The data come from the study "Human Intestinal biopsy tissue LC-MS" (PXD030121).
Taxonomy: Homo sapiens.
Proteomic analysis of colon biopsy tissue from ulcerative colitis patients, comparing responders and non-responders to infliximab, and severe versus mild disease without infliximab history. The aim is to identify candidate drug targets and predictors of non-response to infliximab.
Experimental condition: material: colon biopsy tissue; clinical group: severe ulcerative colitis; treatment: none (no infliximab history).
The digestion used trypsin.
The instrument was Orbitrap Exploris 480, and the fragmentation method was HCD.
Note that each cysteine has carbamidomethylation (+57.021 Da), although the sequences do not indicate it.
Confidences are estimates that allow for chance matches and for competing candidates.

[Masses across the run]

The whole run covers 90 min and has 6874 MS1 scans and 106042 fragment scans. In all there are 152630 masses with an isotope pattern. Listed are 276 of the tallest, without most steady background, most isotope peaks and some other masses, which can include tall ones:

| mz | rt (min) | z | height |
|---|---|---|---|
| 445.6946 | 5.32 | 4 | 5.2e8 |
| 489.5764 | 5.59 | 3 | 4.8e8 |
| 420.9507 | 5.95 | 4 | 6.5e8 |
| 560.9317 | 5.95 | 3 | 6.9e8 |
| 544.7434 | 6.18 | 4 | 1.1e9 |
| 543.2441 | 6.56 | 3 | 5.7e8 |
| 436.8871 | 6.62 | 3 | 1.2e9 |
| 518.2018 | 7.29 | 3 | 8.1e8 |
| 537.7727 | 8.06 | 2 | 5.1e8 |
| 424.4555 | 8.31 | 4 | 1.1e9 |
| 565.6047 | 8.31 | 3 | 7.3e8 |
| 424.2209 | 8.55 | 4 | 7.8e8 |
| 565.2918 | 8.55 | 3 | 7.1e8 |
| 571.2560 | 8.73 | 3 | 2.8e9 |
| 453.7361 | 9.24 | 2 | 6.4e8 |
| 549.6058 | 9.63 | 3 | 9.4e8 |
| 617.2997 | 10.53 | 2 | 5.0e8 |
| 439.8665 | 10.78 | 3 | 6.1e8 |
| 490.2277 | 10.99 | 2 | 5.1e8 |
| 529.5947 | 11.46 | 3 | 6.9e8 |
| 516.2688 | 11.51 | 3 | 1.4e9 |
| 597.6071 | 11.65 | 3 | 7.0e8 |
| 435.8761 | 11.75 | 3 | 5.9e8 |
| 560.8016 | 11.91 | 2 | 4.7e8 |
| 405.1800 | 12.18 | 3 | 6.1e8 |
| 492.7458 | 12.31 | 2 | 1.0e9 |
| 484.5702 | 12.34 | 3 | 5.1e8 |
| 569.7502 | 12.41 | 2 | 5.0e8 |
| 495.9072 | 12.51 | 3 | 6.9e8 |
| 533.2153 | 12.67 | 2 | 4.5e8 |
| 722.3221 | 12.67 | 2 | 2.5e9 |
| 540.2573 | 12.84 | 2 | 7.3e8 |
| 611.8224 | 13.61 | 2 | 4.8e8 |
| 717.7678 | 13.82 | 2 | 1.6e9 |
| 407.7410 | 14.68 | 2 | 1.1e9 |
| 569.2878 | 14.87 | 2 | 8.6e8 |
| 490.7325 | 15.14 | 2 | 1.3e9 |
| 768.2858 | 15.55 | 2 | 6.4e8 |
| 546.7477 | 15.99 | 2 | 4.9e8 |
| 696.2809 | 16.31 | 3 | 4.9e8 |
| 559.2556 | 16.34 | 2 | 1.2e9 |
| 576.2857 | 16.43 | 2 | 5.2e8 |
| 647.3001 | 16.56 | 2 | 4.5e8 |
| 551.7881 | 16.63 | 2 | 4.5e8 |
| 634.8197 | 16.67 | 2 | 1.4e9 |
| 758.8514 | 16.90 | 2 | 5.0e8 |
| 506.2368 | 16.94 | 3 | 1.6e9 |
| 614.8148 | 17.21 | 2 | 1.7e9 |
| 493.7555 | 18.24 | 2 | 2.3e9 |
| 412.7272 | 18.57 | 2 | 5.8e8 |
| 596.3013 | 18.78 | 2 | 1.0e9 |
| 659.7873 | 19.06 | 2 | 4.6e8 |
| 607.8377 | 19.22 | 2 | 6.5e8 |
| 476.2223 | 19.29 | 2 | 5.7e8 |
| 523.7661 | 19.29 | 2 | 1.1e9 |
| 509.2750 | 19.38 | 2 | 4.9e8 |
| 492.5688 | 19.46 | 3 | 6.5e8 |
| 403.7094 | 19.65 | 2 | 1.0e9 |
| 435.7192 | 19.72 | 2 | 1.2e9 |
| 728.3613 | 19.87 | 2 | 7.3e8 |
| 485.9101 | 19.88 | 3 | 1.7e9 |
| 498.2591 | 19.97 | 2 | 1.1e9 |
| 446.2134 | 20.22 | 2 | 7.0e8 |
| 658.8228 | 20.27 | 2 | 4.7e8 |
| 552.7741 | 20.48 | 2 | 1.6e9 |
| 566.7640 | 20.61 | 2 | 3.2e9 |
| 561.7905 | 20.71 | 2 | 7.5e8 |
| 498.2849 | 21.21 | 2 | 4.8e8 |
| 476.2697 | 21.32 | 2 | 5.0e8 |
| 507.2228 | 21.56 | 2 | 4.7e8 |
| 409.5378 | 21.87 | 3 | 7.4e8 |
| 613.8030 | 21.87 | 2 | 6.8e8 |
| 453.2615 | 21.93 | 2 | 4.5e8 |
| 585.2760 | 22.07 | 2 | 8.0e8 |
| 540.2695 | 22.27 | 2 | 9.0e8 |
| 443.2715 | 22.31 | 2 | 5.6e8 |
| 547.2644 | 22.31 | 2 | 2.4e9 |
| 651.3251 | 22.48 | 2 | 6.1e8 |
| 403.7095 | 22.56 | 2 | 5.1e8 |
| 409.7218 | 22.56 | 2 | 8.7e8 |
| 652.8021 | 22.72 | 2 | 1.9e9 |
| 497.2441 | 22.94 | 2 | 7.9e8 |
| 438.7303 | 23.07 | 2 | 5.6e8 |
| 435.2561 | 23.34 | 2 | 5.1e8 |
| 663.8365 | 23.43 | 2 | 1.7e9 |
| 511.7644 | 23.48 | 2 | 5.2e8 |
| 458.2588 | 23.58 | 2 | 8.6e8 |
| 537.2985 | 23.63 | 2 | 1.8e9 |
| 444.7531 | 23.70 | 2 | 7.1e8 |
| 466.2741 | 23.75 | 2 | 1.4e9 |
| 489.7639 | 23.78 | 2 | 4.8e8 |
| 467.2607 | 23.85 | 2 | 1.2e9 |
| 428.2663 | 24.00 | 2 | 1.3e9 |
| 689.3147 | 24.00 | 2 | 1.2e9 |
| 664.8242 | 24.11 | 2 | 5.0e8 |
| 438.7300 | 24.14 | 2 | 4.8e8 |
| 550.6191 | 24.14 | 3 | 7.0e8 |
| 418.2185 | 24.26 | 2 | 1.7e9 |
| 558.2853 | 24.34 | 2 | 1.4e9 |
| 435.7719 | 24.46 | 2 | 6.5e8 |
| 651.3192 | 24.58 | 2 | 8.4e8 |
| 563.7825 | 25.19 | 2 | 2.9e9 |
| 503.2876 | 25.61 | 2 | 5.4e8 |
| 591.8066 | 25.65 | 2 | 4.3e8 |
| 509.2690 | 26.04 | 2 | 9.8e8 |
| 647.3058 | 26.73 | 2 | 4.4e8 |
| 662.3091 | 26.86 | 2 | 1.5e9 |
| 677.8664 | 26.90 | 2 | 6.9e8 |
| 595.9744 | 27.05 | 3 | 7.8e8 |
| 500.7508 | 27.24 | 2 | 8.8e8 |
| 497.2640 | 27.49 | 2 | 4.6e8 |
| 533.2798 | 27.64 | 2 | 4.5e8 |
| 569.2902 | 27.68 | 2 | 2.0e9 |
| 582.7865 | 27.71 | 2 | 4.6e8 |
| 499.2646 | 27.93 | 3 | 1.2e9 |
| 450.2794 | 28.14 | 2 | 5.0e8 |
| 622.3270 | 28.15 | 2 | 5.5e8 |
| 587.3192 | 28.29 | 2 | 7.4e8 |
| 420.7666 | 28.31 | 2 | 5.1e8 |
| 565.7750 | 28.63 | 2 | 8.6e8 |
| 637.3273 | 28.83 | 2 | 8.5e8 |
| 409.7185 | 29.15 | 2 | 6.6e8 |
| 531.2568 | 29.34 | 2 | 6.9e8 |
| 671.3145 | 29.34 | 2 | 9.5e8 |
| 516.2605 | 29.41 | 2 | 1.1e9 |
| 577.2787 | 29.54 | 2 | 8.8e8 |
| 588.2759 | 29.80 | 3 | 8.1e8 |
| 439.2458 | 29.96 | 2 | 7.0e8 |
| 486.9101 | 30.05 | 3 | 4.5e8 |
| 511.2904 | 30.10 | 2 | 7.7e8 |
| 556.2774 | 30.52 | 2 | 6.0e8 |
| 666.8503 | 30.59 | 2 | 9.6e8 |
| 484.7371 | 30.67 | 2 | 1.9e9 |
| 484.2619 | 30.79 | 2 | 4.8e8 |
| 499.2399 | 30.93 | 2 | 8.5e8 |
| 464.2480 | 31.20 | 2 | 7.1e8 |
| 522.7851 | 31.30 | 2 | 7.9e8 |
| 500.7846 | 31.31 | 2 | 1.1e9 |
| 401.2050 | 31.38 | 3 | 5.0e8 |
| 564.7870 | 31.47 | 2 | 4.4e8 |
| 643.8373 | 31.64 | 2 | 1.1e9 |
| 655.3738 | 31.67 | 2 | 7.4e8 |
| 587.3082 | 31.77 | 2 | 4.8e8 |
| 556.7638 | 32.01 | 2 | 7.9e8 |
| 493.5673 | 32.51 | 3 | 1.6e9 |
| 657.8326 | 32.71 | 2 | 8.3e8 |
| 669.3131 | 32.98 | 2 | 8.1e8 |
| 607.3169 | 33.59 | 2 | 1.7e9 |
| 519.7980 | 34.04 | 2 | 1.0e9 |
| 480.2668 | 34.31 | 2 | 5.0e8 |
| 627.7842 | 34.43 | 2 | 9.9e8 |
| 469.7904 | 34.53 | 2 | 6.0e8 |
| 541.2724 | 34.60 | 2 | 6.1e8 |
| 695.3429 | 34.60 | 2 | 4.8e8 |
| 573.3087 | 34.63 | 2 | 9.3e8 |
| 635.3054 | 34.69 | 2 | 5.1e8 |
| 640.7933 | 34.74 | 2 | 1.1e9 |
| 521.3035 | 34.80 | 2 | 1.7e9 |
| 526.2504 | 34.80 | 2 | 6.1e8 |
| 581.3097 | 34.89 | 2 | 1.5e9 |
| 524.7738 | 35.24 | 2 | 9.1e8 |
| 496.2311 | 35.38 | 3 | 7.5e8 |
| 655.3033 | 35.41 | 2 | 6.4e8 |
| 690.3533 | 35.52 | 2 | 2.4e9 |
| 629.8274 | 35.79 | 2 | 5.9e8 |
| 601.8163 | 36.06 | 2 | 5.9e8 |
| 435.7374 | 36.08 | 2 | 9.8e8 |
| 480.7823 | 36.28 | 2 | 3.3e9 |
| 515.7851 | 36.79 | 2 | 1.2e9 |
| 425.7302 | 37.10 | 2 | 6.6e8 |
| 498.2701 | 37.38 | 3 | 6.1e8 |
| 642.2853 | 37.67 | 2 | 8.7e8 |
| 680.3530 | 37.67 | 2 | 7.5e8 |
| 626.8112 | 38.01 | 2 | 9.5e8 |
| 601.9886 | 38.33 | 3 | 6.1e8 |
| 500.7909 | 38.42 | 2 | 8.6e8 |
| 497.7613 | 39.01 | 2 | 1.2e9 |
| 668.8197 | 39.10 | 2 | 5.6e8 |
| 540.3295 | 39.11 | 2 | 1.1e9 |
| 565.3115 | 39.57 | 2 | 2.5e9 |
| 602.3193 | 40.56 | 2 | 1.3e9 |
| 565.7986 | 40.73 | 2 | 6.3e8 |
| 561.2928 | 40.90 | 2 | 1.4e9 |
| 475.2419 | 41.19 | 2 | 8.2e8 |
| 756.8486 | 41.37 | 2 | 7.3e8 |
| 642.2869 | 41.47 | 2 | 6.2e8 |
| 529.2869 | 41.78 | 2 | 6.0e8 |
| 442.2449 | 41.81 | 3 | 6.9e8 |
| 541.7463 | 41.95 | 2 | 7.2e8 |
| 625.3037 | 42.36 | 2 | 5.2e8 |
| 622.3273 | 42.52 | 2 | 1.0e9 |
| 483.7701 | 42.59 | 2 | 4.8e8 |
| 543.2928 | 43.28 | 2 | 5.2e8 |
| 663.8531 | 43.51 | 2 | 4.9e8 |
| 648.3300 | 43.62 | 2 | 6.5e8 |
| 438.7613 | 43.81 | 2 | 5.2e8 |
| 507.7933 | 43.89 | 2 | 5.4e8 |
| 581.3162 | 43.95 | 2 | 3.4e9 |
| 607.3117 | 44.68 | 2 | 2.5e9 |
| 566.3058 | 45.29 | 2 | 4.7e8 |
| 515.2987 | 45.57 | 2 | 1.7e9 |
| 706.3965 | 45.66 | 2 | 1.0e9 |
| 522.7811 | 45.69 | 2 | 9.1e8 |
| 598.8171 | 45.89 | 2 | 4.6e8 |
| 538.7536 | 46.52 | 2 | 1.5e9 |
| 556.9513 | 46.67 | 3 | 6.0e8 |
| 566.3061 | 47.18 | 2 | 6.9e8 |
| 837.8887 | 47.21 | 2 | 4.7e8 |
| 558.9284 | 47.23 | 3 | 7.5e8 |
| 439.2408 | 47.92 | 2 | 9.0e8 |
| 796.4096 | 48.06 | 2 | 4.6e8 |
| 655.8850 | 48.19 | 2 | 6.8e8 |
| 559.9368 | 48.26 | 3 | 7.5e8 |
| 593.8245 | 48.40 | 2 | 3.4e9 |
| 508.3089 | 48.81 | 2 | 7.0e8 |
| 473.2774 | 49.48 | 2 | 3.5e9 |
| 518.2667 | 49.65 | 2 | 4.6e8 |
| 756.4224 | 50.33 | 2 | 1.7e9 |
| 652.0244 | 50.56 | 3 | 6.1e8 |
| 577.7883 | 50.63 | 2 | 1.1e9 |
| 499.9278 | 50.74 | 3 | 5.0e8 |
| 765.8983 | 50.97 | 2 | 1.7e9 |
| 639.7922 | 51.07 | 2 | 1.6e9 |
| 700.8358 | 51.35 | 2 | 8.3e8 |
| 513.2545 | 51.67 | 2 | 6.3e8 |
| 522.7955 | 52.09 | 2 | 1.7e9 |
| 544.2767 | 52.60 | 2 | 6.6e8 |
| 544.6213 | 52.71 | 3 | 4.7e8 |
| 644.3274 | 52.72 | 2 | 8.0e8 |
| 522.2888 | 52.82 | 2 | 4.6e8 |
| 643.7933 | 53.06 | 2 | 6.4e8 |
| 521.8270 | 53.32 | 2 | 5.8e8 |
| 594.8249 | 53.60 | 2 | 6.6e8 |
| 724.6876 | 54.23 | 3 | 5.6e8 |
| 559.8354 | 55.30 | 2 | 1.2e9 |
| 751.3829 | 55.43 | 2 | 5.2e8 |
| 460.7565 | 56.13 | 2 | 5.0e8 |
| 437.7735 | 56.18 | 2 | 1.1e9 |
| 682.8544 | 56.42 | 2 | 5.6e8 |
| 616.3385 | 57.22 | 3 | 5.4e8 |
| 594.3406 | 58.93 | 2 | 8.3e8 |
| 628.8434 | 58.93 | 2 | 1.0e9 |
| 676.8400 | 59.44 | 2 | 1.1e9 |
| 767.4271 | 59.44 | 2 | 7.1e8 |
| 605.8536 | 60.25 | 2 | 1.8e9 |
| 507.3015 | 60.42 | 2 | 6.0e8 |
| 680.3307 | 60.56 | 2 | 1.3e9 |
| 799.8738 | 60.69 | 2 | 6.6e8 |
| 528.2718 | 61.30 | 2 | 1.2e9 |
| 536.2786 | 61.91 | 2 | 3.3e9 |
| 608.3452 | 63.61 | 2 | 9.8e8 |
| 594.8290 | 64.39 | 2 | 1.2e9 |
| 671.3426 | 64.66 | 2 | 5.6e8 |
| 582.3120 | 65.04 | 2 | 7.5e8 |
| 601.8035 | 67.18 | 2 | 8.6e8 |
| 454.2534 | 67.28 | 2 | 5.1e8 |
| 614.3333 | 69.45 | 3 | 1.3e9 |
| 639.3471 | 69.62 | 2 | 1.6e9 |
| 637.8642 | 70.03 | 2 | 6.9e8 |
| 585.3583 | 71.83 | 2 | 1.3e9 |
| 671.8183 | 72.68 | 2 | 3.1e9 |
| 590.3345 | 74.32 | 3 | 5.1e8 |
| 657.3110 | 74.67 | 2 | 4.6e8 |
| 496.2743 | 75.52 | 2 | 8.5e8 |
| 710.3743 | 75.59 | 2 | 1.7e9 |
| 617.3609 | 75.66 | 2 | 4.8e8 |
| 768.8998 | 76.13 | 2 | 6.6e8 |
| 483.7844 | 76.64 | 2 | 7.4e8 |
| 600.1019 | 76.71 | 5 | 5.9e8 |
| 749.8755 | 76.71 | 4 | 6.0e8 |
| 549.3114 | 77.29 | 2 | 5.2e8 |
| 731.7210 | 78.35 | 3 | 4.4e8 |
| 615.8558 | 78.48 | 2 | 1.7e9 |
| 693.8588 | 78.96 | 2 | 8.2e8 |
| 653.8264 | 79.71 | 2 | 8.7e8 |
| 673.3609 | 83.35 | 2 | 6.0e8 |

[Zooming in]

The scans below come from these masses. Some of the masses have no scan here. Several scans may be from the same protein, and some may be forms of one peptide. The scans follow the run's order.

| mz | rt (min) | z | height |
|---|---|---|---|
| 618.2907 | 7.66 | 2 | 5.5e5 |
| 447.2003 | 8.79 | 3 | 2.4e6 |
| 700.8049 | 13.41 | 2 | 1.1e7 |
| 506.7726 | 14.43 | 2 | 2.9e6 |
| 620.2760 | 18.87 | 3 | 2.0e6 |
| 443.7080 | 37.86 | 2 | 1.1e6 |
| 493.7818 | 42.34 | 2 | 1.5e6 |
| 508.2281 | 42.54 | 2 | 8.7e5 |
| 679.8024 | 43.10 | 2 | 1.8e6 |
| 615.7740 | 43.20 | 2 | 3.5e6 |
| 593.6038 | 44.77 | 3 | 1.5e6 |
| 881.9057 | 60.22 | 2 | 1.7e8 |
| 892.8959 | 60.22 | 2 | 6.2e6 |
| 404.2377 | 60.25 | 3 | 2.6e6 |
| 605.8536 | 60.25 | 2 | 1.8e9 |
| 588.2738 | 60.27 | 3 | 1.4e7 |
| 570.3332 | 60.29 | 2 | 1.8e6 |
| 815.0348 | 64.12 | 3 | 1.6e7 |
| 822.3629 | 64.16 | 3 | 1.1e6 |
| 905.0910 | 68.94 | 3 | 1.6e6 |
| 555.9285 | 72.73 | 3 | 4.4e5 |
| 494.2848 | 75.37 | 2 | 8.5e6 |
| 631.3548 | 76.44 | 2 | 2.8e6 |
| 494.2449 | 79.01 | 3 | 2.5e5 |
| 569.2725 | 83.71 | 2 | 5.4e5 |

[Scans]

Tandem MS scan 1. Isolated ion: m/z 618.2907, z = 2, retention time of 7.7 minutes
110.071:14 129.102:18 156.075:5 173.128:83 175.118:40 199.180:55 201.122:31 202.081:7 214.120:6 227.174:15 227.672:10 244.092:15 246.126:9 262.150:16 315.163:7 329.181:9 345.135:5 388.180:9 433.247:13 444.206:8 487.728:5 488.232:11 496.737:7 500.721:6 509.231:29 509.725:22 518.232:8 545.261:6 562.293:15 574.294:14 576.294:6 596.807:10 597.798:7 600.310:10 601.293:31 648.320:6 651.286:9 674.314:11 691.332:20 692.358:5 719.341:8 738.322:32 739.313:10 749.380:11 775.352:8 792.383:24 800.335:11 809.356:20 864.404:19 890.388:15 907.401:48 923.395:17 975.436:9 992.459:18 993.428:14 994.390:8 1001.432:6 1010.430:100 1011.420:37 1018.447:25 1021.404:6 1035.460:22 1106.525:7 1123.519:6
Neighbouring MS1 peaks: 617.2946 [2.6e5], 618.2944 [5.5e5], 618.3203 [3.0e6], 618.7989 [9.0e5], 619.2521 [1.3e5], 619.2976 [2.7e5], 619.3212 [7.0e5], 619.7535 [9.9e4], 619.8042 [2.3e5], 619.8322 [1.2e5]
Leading candidate: SLQDTEEK(carb)SR (0.90)
Source protein: Pro-glucagon (GCG, P01275)
Identified fragments: 173.128 is a2, 175.118 is y1, 201.122 is b2, 244.092 is internal QD, 262.150 is y2, 329.181 is b3, 388.180 is y6-NH3^2, 433.247 is y3, 444.206 is b4, 487.728 is b8^2, 509.231 is y8-H2O^2, 509.725 is y8-NH3^2, 518.232 is y8^2, 545.261 is b5, 562.293 is y4, 674.314 is y5-NH3, 691.332 is y5, 775.352 is y6-NH3, 792.383 is y6, 890.388 is y7-NH3, 907.401 is y7, 1018.447 is y8-NH3, 1035.460 is y8

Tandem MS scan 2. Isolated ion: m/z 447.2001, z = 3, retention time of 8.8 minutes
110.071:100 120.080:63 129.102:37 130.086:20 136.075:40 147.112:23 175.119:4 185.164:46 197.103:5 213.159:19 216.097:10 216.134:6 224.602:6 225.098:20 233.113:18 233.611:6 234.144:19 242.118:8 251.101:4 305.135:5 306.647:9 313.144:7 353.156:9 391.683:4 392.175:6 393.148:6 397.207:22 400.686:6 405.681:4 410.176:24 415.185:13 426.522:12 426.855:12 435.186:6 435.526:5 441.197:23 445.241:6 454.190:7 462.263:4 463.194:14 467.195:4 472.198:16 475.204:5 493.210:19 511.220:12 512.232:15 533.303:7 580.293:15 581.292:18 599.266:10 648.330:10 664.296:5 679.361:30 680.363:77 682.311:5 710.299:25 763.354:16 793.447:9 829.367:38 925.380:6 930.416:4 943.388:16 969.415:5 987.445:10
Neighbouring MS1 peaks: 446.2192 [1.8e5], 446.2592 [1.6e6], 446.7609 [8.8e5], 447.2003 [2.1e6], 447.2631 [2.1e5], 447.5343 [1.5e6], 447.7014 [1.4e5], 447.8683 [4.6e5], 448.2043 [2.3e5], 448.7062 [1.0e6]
Leading candidate: HSQGTFT(-h2o)SDYSK (0.85); anything else (0.15)
Source protein: Pro-glucagon (GCG, P01275)
Identified fragments: 110.071 is imm(H), 120.080 is imm(F), 129.102 is y1-H2O, 130.086 is y1-NH3, 136.075 is imm(Y), 147.112 is y1, 197.103 is a2, 216.097 is internal SQ, 216.134 is y2-H2O, 225.098 is b2, 234.144 is y2, 251.101 is internal YS, 353.156 is b3, 393.148 is b4-NH3, 397.207 is y3, 405.681 is b8-H2O^2, 410.176 is b4, 415.185 is y7^2, 441.197 is precursor-H2O^3, 463.194 is b9-H2O^2, 472.198 is b9^2, 493.210 is b5-H2O, 511.220 is b5, 512.232 is y4, 599.266 is y5, 664.296 is y6-H2O, 682.311 is y6, 829.367 is y7, 925.380 is b9-H2O, 930.416 is y8, 943.388 is b9, 987.445 is y9

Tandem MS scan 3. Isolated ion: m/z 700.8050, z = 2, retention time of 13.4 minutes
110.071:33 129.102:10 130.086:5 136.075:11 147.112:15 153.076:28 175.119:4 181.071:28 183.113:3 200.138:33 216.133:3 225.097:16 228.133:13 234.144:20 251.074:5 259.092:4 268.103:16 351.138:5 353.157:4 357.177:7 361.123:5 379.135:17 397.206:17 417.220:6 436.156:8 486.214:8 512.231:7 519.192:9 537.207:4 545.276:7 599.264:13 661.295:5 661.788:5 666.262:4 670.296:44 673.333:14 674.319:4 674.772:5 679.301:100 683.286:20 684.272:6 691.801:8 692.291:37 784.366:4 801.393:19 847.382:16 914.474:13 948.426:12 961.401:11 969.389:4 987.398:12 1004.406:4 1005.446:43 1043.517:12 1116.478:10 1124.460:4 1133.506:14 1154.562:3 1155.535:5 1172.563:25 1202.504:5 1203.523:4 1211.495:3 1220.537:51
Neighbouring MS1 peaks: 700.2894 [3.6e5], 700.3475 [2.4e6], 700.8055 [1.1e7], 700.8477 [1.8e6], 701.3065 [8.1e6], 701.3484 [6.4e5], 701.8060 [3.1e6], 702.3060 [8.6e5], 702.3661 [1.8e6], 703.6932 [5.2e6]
Against scan 2, the neutral mass is about 61.02 Da heavier. The peaks in common include that scan's y1, y2, y3, y4 and y5. Moved by the same mass: that scan's b9 to 1004.406.
Leading candidate: (carb)-HSQGTFTSDYSK (0.90)
Source protein: Pro-glucagon (GCG, P01275)
Identified fragments: 110.071 is imm(H), 129.102 is y1-H2O, 130.086 is y1-NH3, 136.075 is imm(Y), 147.112 is y1, 153.076 is a1, 181.071 is b1, 216.133 is y2-H2O, 234.144 is y2, 268.103 is b2, 379.135 is b3-NH3, 397.206 is y3, 436.156 is b4-NH3, 512.231 is y4, 537.207 is b5-NH3, 599.264 is y5, 683.286 is b6-H2O, 684.272 is b6-NH3, 691.801 is precursor-H2O^2, 692.291 is precursor-NH3^2, 847.382 is y7, 948.426 is y8, 1004.406 is b9, 1005.446 is y9, 1116.478 is y10-NH3, 1133.506 is y10, 1220.537 is y11

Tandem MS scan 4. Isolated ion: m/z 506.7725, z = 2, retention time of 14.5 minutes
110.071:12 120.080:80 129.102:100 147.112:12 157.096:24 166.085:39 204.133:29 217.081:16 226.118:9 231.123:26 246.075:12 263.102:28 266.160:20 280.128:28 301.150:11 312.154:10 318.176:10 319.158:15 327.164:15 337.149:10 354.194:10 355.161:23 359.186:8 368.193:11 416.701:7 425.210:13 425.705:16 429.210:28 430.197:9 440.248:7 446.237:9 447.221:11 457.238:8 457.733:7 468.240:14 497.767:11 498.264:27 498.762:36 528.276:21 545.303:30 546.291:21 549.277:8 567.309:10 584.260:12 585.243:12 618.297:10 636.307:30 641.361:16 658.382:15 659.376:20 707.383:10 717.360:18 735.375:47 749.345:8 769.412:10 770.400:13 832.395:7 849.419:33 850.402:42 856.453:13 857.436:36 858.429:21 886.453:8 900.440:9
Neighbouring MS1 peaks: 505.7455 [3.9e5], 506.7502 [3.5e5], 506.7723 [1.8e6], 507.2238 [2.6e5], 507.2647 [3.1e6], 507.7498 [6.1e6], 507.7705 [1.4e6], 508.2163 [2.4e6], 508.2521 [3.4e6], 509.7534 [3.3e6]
Leading candidate: GVSE(-h2o)IVQNGK (0.60); GVS(-h2o)EIVQNGK (0.30)
Source protein: Fatty acid-binding protein, liver (FABP1, P07148)
Identified fragments for the leading candidate: 129.102 is a2, 147.112 is y1, 157.096 is b2, 204.133 is y2, 226.118 is b3-H2O, 301.150 is y3-NH3, 312.154 is internal SE(-h2o)I, 318.176 is y3, 327.164 is a4, 337.149 is b4-H2O, 355.161 is b4, 429.210 is y4-NH3, 440.248 is a5, 446.237 is y4, 468.240 is b5, 497.767 is precursor-H2O^2, 498.264 is precursor-NH3^2, 528.276 is y5-NH3, 545.303 is y5, 567.309 is b6, 641.361 is y6-NH3, 658.382 is y6, 769.412 is y7, 849.419 is b9-NH3, 856.453 is y8

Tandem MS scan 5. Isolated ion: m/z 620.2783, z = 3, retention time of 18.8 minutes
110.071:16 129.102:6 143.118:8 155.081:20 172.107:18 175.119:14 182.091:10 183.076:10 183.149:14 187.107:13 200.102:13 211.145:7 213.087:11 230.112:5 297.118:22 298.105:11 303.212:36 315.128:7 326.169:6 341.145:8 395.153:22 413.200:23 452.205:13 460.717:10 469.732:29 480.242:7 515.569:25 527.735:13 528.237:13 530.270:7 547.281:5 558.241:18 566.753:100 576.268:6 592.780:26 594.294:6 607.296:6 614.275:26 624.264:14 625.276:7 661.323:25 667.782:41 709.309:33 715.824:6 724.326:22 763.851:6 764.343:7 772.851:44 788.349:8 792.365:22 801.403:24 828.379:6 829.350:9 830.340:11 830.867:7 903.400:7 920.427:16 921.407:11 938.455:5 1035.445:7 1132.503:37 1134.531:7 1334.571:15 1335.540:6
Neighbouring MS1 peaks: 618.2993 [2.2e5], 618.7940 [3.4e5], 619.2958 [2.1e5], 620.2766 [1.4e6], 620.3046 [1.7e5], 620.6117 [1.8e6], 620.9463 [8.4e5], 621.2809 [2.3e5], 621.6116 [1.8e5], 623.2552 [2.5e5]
Leading candidate: QADPLSDPDQMNEDKR (0.99)
Source protein: Pro-glucagon (GCG, P01275)
Identified fragments: 172.107 is a2, 175.119 is y1, 182.091 is b2-H2O, 183.076 is b2-NH3, 183.149 is internal PL-CO, 200.102 is b2, 211.145 is internal PL, 213.087 is internal DP, 297.118 is b3-H2O, 298.105 is b3-NH3, 303.212 is y2, 315.128 is b3, 326.169 is internal DPL, 341.145 is internal PDQ, 395.153 is b4-NH3, 413.200 is internal DPLS, 452.205 is y7-NH3^2, 460.717 is y7^2, 515.569 is y13^3, 547.281 is y4, 558.241 is y9-NH3^2, 566.753 is y9^2, 614.275 is precursor-H2O^3, 624.264 is y10^2, 625.276 is internal PLSDPD, 661.323 is y5, 667.782 is y11^2, 709.309 is b7-H2O, 724.326 is y12^2, 763.851 is y13-H2O^2, 764.343 is y13-NH3^2, 772.851 is y13^2, 792.365 is y6, 903.400 is y7-NH3, 920.427 is y7, 1035.445 is y8, 1132.503 is y9

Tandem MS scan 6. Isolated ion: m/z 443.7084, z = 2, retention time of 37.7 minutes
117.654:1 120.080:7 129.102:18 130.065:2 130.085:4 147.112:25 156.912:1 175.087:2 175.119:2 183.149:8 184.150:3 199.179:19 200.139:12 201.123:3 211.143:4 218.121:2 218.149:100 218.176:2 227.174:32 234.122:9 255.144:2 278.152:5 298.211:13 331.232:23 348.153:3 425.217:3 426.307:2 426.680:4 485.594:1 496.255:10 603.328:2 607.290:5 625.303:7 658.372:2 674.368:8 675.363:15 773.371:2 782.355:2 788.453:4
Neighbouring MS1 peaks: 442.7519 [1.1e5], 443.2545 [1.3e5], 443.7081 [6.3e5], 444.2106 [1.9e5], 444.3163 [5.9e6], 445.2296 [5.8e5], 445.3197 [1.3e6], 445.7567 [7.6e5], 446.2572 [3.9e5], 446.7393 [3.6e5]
Leading candidate: NFEAFMK (0.98)
Source protein: Fatty acid-binding protein, liver (FABP1, P07148)
Identified fragments: 120.080 is imm(F), 129.102 is y1-H2O, 130.085 is y1-NH3, 147.112 is y1, 234.122 is a2, 278.152 is y2, 348.153 is internal FEA, 425.217 is y3, 496.255 is y4, 607.290 is y5-H2O, 625.303 is y5

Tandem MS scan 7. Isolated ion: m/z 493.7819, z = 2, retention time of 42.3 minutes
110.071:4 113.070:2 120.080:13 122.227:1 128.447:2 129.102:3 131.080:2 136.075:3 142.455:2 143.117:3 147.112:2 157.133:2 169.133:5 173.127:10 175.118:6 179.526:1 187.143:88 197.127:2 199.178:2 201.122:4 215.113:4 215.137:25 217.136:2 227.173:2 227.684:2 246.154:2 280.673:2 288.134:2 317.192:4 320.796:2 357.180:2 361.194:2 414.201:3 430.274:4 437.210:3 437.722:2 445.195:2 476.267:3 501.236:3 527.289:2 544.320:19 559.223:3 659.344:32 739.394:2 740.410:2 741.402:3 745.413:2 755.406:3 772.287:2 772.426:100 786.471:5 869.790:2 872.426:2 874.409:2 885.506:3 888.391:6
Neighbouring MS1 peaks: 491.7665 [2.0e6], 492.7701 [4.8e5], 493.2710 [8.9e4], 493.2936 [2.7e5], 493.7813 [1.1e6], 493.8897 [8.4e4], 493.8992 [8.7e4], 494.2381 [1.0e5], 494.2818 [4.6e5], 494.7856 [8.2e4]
Leading candidate: TILDNLAAR (0.99)
Source protein: Pro-glucagon (GCG, P01275)
Identified fragments: 175.118 is y1, 187.143 is a2, 197.127 is b2-H2O, 199.178 is internal IL-CO, 215.137 is b2, 227.173 is internal IL, 246.154 is y2, 317.192 is y3, 430.274 is y4, 527.289 is y5-NH3, 544.320 is y5, 659.344 is y6, 741.402 is b7, 755.406 is y7-NH3, 772.426 is y7, 885.506 is y8

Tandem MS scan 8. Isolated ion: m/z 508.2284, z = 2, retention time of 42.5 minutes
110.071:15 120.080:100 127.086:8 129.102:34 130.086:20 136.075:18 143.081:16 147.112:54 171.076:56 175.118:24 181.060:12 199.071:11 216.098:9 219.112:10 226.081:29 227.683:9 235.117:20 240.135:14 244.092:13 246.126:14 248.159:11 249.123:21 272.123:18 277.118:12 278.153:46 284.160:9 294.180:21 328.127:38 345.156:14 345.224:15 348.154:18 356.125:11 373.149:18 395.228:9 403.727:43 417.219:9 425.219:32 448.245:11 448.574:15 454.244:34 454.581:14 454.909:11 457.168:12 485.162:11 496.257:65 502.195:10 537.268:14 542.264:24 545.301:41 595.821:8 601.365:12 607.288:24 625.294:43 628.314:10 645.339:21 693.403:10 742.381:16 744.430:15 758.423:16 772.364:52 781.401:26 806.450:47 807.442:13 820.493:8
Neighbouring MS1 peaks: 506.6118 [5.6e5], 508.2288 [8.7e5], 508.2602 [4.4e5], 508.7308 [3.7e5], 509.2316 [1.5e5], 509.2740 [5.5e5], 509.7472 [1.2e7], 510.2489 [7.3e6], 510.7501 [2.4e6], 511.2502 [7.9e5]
Against scan 6, the neutral mass is about 129.04 Da heavier. Shared peaks include that scan's y1, y2, y3, y4 and y5.
Leading candidate: ENFEAFMK (0.99)
Source protein: Fatty acid-binding protein, liver (FABP1, P07148)
Identified fragments: 120.080 is imm(F), 129.102 is y1-H2O, 130.086 is y1-NH3, 147.112 is y1, 216.098 is a2, 226.081 is b2-H2O, 244.092 is b2, 278.153 is y2, 348.154 is internal FEA, 373.149 is b3-H2O, 425.219 is y3, 496.257 is y4, 502.195 is b4-H2O, 607.288 is y5-H2O, 625.294 is y5, 772.364 is y6

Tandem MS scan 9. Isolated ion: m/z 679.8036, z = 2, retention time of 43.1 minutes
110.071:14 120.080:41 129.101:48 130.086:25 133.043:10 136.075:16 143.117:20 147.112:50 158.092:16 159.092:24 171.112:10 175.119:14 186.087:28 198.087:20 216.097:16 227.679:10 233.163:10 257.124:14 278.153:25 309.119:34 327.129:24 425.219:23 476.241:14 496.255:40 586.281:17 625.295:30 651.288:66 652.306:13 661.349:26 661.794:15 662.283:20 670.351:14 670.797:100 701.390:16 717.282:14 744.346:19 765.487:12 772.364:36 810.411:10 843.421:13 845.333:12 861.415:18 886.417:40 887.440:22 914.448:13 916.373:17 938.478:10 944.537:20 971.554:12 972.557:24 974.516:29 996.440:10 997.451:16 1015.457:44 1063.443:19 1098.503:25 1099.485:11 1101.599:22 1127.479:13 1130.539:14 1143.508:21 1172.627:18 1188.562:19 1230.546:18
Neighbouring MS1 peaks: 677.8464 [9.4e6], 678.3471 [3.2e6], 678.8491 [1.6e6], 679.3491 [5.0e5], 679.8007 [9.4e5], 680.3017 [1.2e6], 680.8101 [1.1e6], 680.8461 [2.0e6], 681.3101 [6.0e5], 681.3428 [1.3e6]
Compared with scan 8, this peptide measures about 343.15 Da heavier. Shared peaks include scan 8's y1, y2, y3, y4, y5 and y6.
Leading candidate: QSQENFEAFMK (0.99)
Source protein: Fatty acid-binding protein, liver (FABP1, P07148)
Identified fragments: 120.080 is imm(F), 129.101 is y1-H2O, 130.086 is y1-NH3, 147.112 is y1, 198.087 is b2-H2O, 216.097 is b2, 278.153 is y2, 327.129 is b3-NH3, 425.219 is y3, 496.255 is y4, 625.295 is y5, 670.797 is precursor-H2O^2, 717.282 is b6-NH3, 772.364 is y6, 845.333 is b7-H2O, 886.417 is y7, 916.373 is b8-H2O, 997.451 is y8-H2O, 1015.457 is y8, 1063.443 is b9-H2O, 1143.508 is y9, 1230.546 is y10

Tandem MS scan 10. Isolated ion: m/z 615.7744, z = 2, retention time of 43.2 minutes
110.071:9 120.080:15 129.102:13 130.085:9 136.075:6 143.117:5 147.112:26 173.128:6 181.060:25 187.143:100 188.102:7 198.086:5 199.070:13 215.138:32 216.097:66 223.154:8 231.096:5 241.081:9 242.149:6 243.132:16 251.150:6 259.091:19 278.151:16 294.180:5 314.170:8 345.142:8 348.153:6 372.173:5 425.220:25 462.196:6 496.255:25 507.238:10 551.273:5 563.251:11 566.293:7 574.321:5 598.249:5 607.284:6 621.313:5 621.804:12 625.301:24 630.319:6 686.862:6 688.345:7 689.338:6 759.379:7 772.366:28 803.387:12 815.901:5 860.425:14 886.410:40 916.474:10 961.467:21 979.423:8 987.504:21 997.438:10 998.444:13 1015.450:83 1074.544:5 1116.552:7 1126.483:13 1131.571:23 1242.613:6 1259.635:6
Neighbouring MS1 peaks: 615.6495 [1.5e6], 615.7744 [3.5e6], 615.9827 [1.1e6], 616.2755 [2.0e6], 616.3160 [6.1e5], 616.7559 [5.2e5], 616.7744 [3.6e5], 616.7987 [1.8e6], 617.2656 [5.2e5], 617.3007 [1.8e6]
Against scan 9, this peptide measures about 128.06 Da lighter. Shared peaks include scan 9's y1, y2, y3, y4, y5, y6, y7 and y8.
Leading candidate: SQENFEAFMK (0.99)
Source protein: Fatty acid-binding protein, liver (FABP1, P07148)
Identified fragments: 120.080 is imm(F), 129.102 is y1-H2O, 130.085 is y1-NH3, 147.112 is y1, 188.102 is a2, 198.086 is b2-H2O, 199.070 is b2-NH3, 216.097 is b2, 278.151 is y2, 345.142 is b3, 348.153 is internal FEA, 425.220 is y3, 462.196 is internal NFEA, 496.255 is y4, 563.251 is y9-H2O^2, 607.284 is y5-H2O, 625.301 is y5, 772.366 is y6, 886.410 is y7, 997.438 is y8-H2O, 1015.450 is y8, 1126.483 is y9-NH3

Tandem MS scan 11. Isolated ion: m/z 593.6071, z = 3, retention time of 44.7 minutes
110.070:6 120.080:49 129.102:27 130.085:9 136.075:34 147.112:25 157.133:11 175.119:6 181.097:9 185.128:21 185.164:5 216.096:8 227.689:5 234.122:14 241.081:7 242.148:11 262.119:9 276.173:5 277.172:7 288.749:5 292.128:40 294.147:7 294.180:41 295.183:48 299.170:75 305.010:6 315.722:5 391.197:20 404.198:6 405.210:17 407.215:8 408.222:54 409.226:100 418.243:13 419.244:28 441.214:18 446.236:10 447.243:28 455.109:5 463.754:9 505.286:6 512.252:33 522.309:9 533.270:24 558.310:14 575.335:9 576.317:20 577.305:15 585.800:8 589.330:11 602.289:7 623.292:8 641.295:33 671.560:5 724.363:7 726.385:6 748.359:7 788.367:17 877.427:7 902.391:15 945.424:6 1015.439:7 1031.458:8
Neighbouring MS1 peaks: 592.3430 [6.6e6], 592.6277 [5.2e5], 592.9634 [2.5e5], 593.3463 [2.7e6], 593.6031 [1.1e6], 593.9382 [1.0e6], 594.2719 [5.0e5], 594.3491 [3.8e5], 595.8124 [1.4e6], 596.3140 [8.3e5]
Leading candidate: YQLQSQENFEAFM(ox)K (0.99)
Source protein: Fatty acid-binding protein, liver (FABP1, P07148)
Identified fragments: 120.080 is imm(F), 129.102 is y1-H2O, 130.085 is y1-NH3, 136.075 is imm(Y), 147.112 is y1, 292.128 is b2, 294.147 is y2, 405.210 is b3, 441.214 is y3, 512.252 is y4, 533.270 is b4, 602.289 is b5-H2O, 641.295 is y5, 724.363 is y6-CH4SO, 748.359 is b6, 788.367 is y6

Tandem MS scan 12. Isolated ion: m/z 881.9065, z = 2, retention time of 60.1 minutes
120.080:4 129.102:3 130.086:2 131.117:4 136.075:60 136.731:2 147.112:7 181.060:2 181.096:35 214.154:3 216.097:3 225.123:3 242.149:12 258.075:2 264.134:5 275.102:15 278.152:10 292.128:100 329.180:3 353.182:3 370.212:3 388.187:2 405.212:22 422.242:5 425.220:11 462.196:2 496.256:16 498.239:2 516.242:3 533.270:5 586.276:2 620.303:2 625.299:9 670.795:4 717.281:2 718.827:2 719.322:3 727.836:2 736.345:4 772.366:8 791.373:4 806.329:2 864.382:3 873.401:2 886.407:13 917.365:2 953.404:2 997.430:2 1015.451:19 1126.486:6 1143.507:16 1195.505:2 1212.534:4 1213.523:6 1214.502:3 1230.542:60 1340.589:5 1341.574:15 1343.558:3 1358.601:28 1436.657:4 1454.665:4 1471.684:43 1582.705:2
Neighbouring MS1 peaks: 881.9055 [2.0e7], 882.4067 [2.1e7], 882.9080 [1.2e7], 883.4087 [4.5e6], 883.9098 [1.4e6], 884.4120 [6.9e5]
Against scan 11, the neutral mass is about 16.00 Da lighter. The peaks in common include scan 11's b2, b3, b4 and y1. Shifted by that mass: that scan's y2 to 278.152, y3 to 425.220, y4 to 496.256, y5 to 625.299, y6 to 772.366.
Leading candidate: YQLQSQENFEAFMK (0.99)
Source protein: Fatty acid-binding protein, liver (FABP1, P07148)
Identified fragments: 120.080 is imm(F), 129.102 is y1-H2O, 130.086 is y1-NH3, 136.075 is imm(Y), 147.112 is y1, 214.154 is internal QL-CO, 216.097 is internal QS, 242.149 is internal QL, 264.134 is a2, 275.102 is b2-NH3, 278.152 is y2, 292.128 is b2, 329.180 is internal LQS, 388.187 is b3-NH3, 405.212 is b3, 425.220 is y3, 462.196 is internal NFEA, 496.256 is y4, 516.242 is b4-NH3, 533.270 is b4, 620.303 is b5, 625.299 is y5, 670.795 is y11-H2O^2, 727.836 is y12-NH3^2, 736.345 is y12^2, 772.366 is y6, 791.373 is y13-H2O^2, 873.401 is precursor-NH3^2, 886.407 is y7, 1015.451 is y8, 1126.486 is y9-NH3, 1143.507 is y9, 1212.534 is y10-H2O, 1213.523 is y10-NH3, 1230.542 is y10, 1340.589 is y11-H2O, 1341.574 is y11-NH3, 1358.601 is y11, 1454.665 is y12-NH3, 1471.684 is y12, 1582.705 is y13-NH3

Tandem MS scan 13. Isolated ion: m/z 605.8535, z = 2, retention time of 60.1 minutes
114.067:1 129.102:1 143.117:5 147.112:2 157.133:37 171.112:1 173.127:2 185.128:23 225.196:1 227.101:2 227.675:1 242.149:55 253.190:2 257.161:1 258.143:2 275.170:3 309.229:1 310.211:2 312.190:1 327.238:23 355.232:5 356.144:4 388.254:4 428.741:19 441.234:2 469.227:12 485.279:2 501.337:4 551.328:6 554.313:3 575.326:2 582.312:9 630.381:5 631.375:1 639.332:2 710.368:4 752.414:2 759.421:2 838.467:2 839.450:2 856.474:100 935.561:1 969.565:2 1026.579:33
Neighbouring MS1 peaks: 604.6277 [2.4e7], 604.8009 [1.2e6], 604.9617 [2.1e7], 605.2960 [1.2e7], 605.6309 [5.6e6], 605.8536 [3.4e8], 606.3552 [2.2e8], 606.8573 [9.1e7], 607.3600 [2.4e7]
Leading candidate: AIGLPEELIQK (0.99)
Source protein: Fatty acid-binding protein, liver (FABP1, P07148)
Identified fragments: 129.102 is y1-H2O, 143.117 is internal IG-CO, 147.112 is y1, 157.133 is a2, 171.112 is internal IG, 185.128 is b2, 227.101 is internal PE, 242.149 is b3, 257.161 is y2-H2O, 258.143 is y2-NH3, 275.170 is y2, 327.238 is a4, 355.232 is b4, 356.144 is internal PEE, 388.254 is y3, 428.741 is y7^2, 469.227 is internal LPEE, 485.279 is y8^2, 501.337 is y4, 582.312 is internal PEELI, 630.381 is y5, 710.368 is b7, 759.421 is y6, 838.467 is y7-H2O, 839.450 is y7-NH3, 856.474 is y7, 969.565 is y8, 1026.579 is y9

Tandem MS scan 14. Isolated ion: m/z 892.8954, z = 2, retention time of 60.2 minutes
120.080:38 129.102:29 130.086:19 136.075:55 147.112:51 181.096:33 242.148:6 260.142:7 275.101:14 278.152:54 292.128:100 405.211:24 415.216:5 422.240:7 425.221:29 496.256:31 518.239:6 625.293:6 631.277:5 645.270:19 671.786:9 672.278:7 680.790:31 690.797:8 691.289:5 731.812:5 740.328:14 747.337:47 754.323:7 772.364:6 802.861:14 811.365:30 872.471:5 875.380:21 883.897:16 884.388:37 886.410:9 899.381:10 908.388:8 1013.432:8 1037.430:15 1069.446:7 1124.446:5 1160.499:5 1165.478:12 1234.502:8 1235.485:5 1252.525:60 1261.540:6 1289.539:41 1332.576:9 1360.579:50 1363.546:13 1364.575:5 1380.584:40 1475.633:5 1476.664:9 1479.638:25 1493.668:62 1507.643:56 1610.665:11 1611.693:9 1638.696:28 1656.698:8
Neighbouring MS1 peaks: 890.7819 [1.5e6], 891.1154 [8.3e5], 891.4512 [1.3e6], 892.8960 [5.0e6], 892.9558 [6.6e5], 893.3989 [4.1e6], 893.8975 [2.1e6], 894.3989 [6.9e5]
Relative to scan 12, the neutral mass is about 21.98 Da heavier. The peaks in common include that scan's b3, y1, y2, y3, y4, y5, y6 and y7. Shifted by that mass: that scan's y8 to 1037.430, y9 to 1165.478, y10 to 1252.525, y11 to 1380.584, y12 to 1493.668.
Leading candidate: YQLQSQENFEAFMK with a sodium ion in place of a proton (+21.982 Da); the site is not settled (0.90)
Source protein: Fatty acid-binding protein, liver (FABP1, P07148)
Identified fragments: 120.080 is imm(F), 129.102 is y1-H2O, 130.086 is y1-NH3, 136.075 is imm(Y), 147.112 is y1, 242.148 is internal QL, 260.142 is y2-H2O, 275.101 is b2-NH3, 278.152 is y2, 292.128 is b2, 405.211 is b3, 425.221 is y3, 496.256 is y4, 625.293 is y5, 690.797 is y11^2, 747.337 is y12^2, 772.364 is y6, 802.861 is y13-NH3^2, 811.365 is y13^2, 883.897 is precursor-H2O^2, 884.388 is precursor-NH3^2, 886.410 is y7, 899.381 is b7, 1013.432 is b8, 1037.430 is y8, 1160.499 is b9, 1165.478 is y9, 1234.502 is y10-H2O, 1235.485 is y10-NH3, 1252.525 is y10, 1261.540 is a10, 1289.539 is b10, 1332.576 is a11, 1360.579 is b11, 1363.546 is y11-NH3, 1380.584 is y11, 1479.638 is a12, 1493.668 is y12, 1507.643 is b12, 1638.696 is b13

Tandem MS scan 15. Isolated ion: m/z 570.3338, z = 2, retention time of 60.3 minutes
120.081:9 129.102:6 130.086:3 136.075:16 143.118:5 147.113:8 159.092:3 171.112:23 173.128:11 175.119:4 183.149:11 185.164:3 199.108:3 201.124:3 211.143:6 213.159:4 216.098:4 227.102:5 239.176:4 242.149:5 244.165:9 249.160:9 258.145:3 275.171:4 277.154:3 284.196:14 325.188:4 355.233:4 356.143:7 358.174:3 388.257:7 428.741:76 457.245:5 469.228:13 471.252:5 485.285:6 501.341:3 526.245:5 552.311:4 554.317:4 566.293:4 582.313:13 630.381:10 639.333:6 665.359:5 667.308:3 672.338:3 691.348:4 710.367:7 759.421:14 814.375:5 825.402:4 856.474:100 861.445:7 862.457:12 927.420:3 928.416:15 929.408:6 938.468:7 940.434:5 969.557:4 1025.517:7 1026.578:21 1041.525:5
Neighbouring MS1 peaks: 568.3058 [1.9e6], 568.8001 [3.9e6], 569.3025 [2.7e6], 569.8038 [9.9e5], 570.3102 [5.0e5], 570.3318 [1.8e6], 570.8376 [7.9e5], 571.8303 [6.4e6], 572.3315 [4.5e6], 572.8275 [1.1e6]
Relative to scan 13, this peptide measures about 71.04 Da lighter. Recurring here: scan 13's y4, y5, y6, y7, y7^2, y8, y8^2 and y9. Moved by the same mass: that scan's b3 to 171.112 (b2 here), b4 to 284.196 (b3 here), b7 to 639.333 (b6 here).
Leading candidate: IGLPEELIQK (0.99)
Source protein: Fatty acid-binding protein, liver (FABP1, P07148)
Identified fragments: 129.102 is y1-H2O, 130.086 is y1-NH3, 143.118 is a2, 147.113 is y1, 171.112 is b2, 183.149 is internal LP-CO, 199.108 is internal PE-CO, 211.143 is internal LP, 227.102 is internal PE, 242.149 is internal IQ, 258.145 is y2-NH3, 275.171 is y2, 284.196 is b3, 355.233 is internal LIQ, 356.143 is internal PEE, 388.257 is y3, 428.741 is y7^2, 469.228 is internal LPEE, 485.285 is y8^2, 501.341 is y4, 582.313 is internal PEELI, 630.381 is y5, 639.333 is b6, 710.367 is internal PEELIQ, 759.421 is y6, 856.474 is y7, 969.557 is y8, 1026.578 is y9

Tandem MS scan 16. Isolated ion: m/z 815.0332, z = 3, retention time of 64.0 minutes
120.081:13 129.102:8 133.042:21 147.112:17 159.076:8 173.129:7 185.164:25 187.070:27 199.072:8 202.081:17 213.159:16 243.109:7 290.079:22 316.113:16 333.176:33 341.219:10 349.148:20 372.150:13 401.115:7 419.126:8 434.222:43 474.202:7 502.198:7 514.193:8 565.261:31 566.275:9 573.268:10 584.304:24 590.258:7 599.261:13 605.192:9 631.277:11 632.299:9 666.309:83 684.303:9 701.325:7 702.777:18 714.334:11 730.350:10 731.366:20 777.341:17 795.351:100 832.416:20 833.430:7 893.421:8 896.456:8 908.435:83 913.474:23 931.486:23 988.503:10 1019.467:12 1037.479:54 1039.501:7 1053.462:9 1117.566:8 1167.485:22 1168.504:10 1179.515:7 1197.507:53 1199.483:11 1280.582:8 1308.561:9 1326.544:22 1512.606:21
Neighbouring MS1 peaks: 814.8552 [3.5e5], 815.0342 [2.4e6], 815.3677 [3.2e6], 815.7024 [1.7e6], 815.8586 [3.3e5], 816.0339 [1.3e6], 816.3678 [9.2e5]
Leading candidate: VIQNEFTVGEECELETMTGEK (0.99)
Source protein: Fatty acid-binding protein, liver (FABP1, P07148) (or a close relative)
Identified fragments: 120.081 is imm(F), 129.102 is y1-H2O, 133.042 is imm(C(cam)), 147.112 is y1, 159.076 is internal TG, 185.164 is a2, 187.070 is internal GE, 213.159 is b2, 243.109 is internal QN, 290.079 is internal EC, 316.113 is internal GEE, 333.176 is y3, 341.219 is b3, 372.150 is internal QNE, 434.222 is y4, 565.261 is y5, 584.304 is b5, 590.258 is y10-H2O^2, 599.261 is y10^2, 666.309 is y6, 714.334 is b6-NH3, 731.366 is b6, 777.341 is y7-H2O, 795.351 is y7, 832.416 is b7, 908.435 is y8, 913.474 is b8-H2O, 931.486 is b8, 988.503 is b9, 1019.467 is y9-H2O, 1037.479 is y9, 1197.507 is y10, 1326.544 is y11, 1512.606 is y13

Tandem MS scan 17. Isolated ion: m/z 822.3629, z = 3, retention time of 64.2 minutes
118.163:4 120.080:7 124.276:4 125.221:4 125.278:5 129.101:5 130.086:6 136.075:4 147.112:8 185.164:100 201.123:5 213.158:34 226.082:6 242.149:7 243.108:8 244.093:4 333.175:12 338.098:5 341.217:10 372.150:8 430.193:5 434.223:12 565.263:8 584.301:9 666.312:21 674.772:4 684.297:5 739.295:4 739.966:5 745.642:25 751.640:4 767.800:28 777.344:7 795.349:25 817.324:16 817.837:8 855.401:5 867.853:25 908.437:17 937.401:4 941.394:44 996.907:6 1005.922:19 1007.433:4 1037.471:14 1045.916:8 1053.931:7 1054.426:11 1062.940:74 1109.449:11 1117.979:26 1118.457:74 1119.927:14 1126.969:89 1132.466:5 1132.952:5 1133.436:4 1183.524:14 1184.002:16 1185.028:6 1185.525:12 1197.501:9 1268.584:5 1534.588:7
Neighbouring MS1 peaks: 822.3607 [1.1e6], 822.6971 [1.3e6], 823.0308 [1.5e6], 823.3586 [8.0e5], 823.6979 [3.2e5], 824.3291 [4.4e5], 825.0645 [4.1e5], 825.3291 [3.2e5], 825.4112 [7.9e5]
Relative to scan 16, the neutral mass is about 21.99 Da heavier. Shared peaks include scan 16's y3, y4, y5, y6, y7, y8, y9 and y10. Moved by the same mass: that scan's y13 to 1534.588.
Leading candidate: VIQNEFTVGEECELETMTGEK with a sodium ion in place of a proton (+21.982 Da); the site is not settled (0.90)
Source protein: Fatty acid-binding protein, liver (FABP1, P07148) (or a close relative)
Identified fragments: 120.080 is imm(F), 129.101 is y1-H2O, 130.086 is y1-NH3, 147.112 is y1, 185.164 is a2, 201.123 is internal TV, 213.158 is b2, 226.082 is internal NE-H2O, 242.149 is internal IQ, 243.108 is internal QN, 244.093 is internal NE, 333.175 is y3, 341.217 is b3, 372.150 is internal QNE, 434.223 is y4, 565.263 is y5, 584.301 is b5, 666.312 is y6, 674.772 is y11^2, 739.295 is y12^2, 751.640 is y19^3, 767.800 is y13^2, 777.344 is y7-H2O, 795.349 is y7, 817.324 is y14^2, 867.853 is y15^2, 908.437 is y8, 941.394 is y16^2, 996.907 is y17-H2O^2, 1005.922 is y17^2, 1037.471 is y9, 1053.931 is y18-H2O^2, 1054.426 is y18-NH3^2, 1062.940 is y18^2, 1117.979 is y19-H2O^2, 1118.457 is y19-NH3^2, 1126.969 is y19^2, 1183.524 is y20^2, 1197.501 is y10, 1268.584 is b11, 1534.588 is y13

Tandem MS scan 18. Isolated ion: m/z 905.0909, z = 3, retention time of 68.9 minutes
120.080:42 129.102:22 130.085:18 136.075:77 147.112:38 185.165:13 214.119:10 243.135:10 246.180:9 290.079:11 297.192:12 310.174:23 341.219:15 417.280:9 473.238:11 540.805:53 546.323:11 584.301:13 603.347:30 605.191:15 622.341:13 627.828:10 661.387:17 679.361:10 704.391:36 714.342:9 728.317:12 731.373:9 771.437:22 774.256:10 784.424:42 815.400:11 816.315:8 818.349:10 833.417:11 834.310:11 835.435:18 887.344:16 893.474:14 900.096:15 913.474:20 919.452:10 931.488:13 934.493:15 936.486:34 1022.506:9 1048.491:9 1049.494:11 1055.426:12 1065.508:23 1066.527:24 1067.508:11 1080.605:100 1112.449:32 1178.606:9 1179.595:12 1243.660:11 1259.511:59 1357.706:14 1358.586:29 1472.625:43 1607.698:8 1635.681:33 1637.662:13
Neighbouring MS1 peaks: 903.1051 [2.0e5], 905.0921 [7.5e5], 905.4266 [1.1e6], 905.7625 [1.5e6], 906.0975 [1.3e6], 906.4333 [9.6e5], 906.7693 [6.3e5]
Against scan 16, this peptide measures about 270.17 Da heavier. Recurring here: scan 16's b3, b5, b6, b8 and y1. Shifted by that mass: scan 16's y3 to 603.347 (y5 here), y4 to 704.391 (y6 here), y5 to 835.435 (y7 here), y6 to 936.486 (y8 here), y7 to 1065.508 (y9 here).
Leading candidate: VIQNEFTVGEECELETMTGEK(carb)VK (0.90)
Source protein: Fatty acid-binding protein, liver (FABP1, P07148) (or a close relative)
Identified fragments: 120.080 is imm(F), 129.102 is y1-H2O, 130.085 is y1-NH3, 147.112 is y1, 185.165 is a2, 246.180 is y2, 341.219 is b3, 417.280 is y3, 546.323 is y4, 584.301 is b5, 603.347 is y5, 704.391 is y6, 714.342 is b6-NH3, 731.373 is b6, 815.400 is b7-NH3, 835.435 is y7, 913.474 is b8-H2O, 919.452 is y8-NH3, 931.488 is b8, 936.486 is y8, 1048.491 is y9-NH3, 1049.494 is y9-NH3 iso1, 1065.508 is y9, 1178.606 is y10

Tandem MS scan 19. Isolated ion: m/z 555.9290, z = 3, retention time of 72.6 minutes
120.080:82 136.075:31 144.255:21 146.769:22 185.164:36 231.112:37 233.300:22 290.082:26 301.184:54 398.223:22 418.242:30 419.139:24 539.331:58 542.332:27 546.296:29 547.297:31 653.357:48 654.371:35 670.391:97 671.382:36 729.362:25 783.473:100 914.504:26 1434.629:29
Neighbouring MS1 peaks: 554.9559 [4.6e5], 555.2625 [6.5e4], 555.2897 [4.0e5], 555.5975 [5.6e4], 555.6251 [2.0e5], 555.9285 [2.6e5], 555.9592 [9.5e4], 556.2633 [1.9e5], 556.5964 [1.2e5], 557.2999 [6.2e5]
Leading candidate: EFCEWMIQQIGPK (0.90)
Source protein: HLA class II histocompatibility antigen, DM alpha chain (HLA-DMA, P28067)
Identified fragments: 120.080 is imm(F), 290.082 is internal CE, 301.184 is y3, 419.139 is b3-H2O, 542.332 is y5, 653.357 is y6-NH3, 670.391 is y6, 783.473 is y7, 914.504 is y8

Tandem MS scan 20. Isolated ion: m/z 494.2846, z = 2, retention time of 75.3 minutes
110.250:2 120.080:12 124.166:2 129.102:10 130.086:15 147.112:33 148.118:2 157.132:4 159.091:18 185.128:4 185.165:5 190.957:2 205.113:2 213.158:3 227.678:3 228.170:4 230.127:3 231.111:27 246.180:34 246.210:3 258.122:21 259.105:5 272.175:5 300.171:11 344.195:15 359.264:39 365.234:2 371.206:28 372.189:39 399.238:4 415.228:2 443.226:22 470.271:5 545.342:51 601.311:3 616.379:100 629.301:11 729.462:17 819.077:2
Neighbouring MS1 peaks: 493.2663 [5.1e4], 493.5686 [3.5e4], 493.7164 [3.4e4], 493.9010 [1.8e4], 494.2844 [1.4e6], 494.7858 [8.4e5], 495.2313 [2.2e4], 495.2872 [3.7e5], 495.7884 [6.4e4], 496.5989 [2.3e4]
Leading candidate: (pyro)-EFIAWLVK (0.75); anything else (0.25)
Source protein: Pro-glucagon (GCG, P01275), if the peptide is right
Identified fragments: 120.080 is imm(F), 129.102 is y1-H2O, 130.086 is y1-NH3, 147.112 is y1, 157.132 is internal IA-CO, 159.091 is imm(W), 185.128 is internal IA, 185.165 is internal LV-CO, 213.158 is internal LV, 228.170 is y2-H2O, 230.127 is internal AW-CO, 231.111 is a2, 246.180 is y2, 258.122 is internal AW, 259.105 is b2, 272.175 is internal WL-CO, 300.171 is internal WL, 344.195 is a3, 359.264 is y3, 365.234 is y6^2, 371.206 is internal IAW, 372.189 is b3, 399.238 is internal WLV, 443.226 is b4, 470.271 is internal AWLV, 545.342 is y4, 601.311 is a5, 616.379 is y5, 629.301 is b5, 729.462 is y6

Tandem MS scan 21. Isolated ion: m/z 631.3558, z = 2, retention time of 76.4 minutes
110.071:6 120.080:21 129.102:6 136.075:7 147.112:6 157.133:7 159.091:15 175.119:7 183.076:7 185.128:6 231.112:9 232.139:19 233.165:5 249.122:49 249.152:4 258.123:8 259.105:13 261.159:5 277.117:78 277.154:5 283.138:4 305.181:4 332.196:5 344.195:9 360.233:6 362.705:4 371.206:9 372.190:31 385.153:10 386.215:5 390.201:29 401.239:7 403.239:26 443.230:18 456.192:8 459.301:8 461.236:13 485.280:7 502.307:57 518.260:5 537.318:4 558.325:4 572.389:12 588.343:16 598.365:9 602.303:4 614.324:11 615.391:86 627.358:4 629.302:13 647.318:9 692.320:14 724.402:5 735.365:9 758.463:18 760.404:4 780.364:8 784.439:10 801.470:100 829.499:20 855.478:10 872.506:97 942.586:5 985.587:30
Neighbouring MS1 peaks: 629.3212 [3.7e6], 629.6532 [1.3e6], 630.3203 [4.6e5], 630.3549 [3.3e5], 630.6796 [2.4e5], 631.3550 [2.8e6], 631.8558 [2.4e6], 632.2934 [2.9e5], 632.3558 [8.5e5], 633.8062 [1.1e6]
Leading candidate: EFIAWLVK(carb)GR (0.90)
Source protein: Pro-glucagon (GCG, P01275)
Identified fragments: 120.080 is imm(F), 157.133 is internal IA-CO, 159.091 is imm(W), 175.119 is y1, 185.128 is internal IA, 232.139 is y2, 233.165 is internal FI-CO, 249.122 is a2, 258.123 is internal AW, 259.105 is b2-H2O, 261.159 is internal FI, 277.117 is b2, 332.196 is internal FIA, 371.206 is internal IAW, 372.190 is b3-H2O, 386.215 is y3-NH3, 390.201 is b3, 401.239 is y6^2, 403.239 is y3, 443.230 is b4-H2O, 461.236 is b4, 485.280 is y4-NH3, 502.307 is y4, 598.365 is y5-NH3, 615.391 is y5, 629.302 is b5-H2O, 647.318 is b5, 760.404 is b6, 784.439 is y6-NH3, 801.470 is y6, 855.478 is y7-NH3, 872.506 is y7, 985.587 is y8

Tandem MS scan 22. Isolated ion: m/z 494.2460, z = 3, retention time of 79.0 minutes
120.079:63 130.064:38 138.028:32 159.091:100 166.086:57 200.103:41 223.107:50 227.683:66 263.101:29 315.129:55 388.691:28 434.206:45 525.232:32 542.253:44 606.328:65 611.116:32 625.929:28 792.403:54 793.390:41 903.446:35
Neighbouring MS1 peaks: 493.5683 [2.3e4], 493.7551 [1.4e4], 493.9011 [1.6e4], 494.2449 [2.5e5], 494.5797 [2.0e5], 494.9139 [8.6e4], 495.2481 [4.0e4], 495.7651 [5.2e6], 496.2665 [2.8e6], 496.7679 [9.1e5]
Leading candidate: AQDFVQWLMNTK (0.90)
Source protein: Pro-glucagon (GCG, P01275)
Identified fragments: 120.079 is imm(F), 159.091 is imm(W), 200.103 is b2, 263.101 is internal DF, 315.129 is b3, 606.328 is y5, 792.403 is y6, 903.446 is y7-NH3

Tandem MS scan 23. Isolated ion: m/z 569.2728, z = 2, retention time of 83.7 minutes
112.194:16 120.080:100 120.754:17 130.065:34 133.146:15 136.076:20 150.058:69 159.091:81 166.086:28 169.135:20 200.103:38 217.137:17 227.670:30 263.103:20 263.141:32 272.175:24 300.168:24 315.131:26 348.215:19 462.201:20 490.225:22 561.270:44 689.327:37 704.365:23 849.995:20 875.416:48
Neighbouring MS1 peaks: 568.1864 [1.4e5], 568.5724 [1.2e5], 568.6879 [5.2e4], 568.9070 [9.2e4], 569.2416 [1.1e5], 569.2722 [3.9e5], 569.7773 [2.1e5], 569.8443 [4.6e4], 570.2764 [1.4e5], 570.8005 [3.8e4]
Compared with scan 22, this peptide measures about 343.19 Da lighter. Shared peaks include scan 22's b2 and b3. Shifted by that mass: that scan's y5 to 263.141 (y2 here).
Leading candidate: AQDFVQWLM (0.99)
Source protein: Pro-glucagon (GCG, P01275)
Identified fragments: 120.080 is imm(F), 150.058 is y1, 159.091 is imm(W), 200.103 is b2, 263.103 is internal DF, 263.141 is y2, 315.131 is b3, 462.201 is b4, 561.270 is b5, 689.327 is b6, 875.416 is b7

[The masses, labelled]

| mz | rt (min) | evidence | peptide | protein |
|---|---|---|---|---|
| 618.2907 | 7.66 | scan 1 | SLQDTEEK(carb)SR | GCG |
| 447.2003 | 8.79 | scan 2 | HSQGTFT(-h2o)SDYSK | GCG |
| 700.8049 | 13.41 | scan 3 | (carb)-HSQGTFTSDYSK | GCG |
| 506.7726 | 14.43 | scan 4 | GVSE(-h2o)IVQNGK (site uncertain) | FABP1 |
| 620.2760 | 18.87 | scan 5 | QADPLSDPDQMNEDKR | GCG |
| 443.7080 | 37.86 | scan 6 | NFEAFMK | FABP1 |
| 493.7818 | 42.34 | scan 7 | TILDNLAAR | GCG |
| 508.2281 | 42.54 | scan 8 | ENFEAFMK | FABP1 |
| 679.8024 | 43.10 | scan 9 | QSQENFEAFMK | FABP1 |
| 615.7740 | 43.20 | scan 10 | SQENFEAFMK | FABP1 |
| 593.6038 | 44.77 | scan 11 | YQLQSQENFEAFM(ox)K | FABP1 |
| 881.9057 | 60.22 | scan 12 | YQLQSQENFEAFMK | FABP1 |
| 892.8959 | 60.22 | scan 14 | YQLQSQENFEAFMK, carrying a sodium ion in place of a proton (+21.982 Da) at an undetermined site | FABP1 |
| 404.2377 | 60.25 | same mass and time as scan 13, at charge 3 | AIGLPEELIQK | FABP1 |
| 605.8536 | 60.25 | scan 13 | AIGLPEELIQK | FABP1 |
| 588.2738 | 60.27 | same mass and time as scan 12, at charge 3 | YQLQSQENFEAFMK | FABP1 |
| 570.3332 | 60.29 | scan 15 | IGLPEELIQK | FABP1 |
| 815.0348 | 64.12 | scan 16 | VIQNEFTVGEECELETMTGEK | FABP1 (or a close relative) |
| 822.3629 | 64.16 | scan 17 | VIQNEFTVGEECELETMTGEK and a sodium ion in place of a proton (+21.982 Da), position not fixed by the fragments | FABP1 (or a close relative) |
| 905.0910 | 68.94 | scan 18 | VIQNEFTVGEECELETMTGEK(carb)VK | FABP1 (or a close relative) |
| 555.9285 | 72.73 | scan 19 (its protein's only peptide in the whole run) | EFCEWMIQQIGPK | HLA-DMA (rests on one peptide) |
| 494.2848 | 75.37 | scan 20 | (pyro)-EFIAWLVK (uncertain) | GCG, if the peptide is right |
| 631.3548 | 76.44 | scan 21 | EFIAWLVK(carb)GR | GCG |
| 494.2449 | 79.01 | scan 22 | AQDFVQWLMNTK | GCG |
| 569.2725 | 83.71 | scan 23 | AQDFVQWLM | GCG |

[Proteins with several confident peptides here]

- Scans 1, 2, 3, 5, 7, 21, 22 and 23: 7 peptides of Pro-glucagon (GCG, P01275). These scans cover residues 22-31, 37-64, 71-82, 118-127 and 157-165 of its 180 residues. Scan 20 may belong here too.
- Scans 4, 6, 8, 9, 10, 11, 12, 13, 14, 15, 16, 17 and 18: 10 peptides of Fatty acid-binding protein, liver (FABP1, P07148). These scans cover residues 7-31, 37-46 and 58-80 of its 127 residues. 2 of the peptides could also come from a close relative.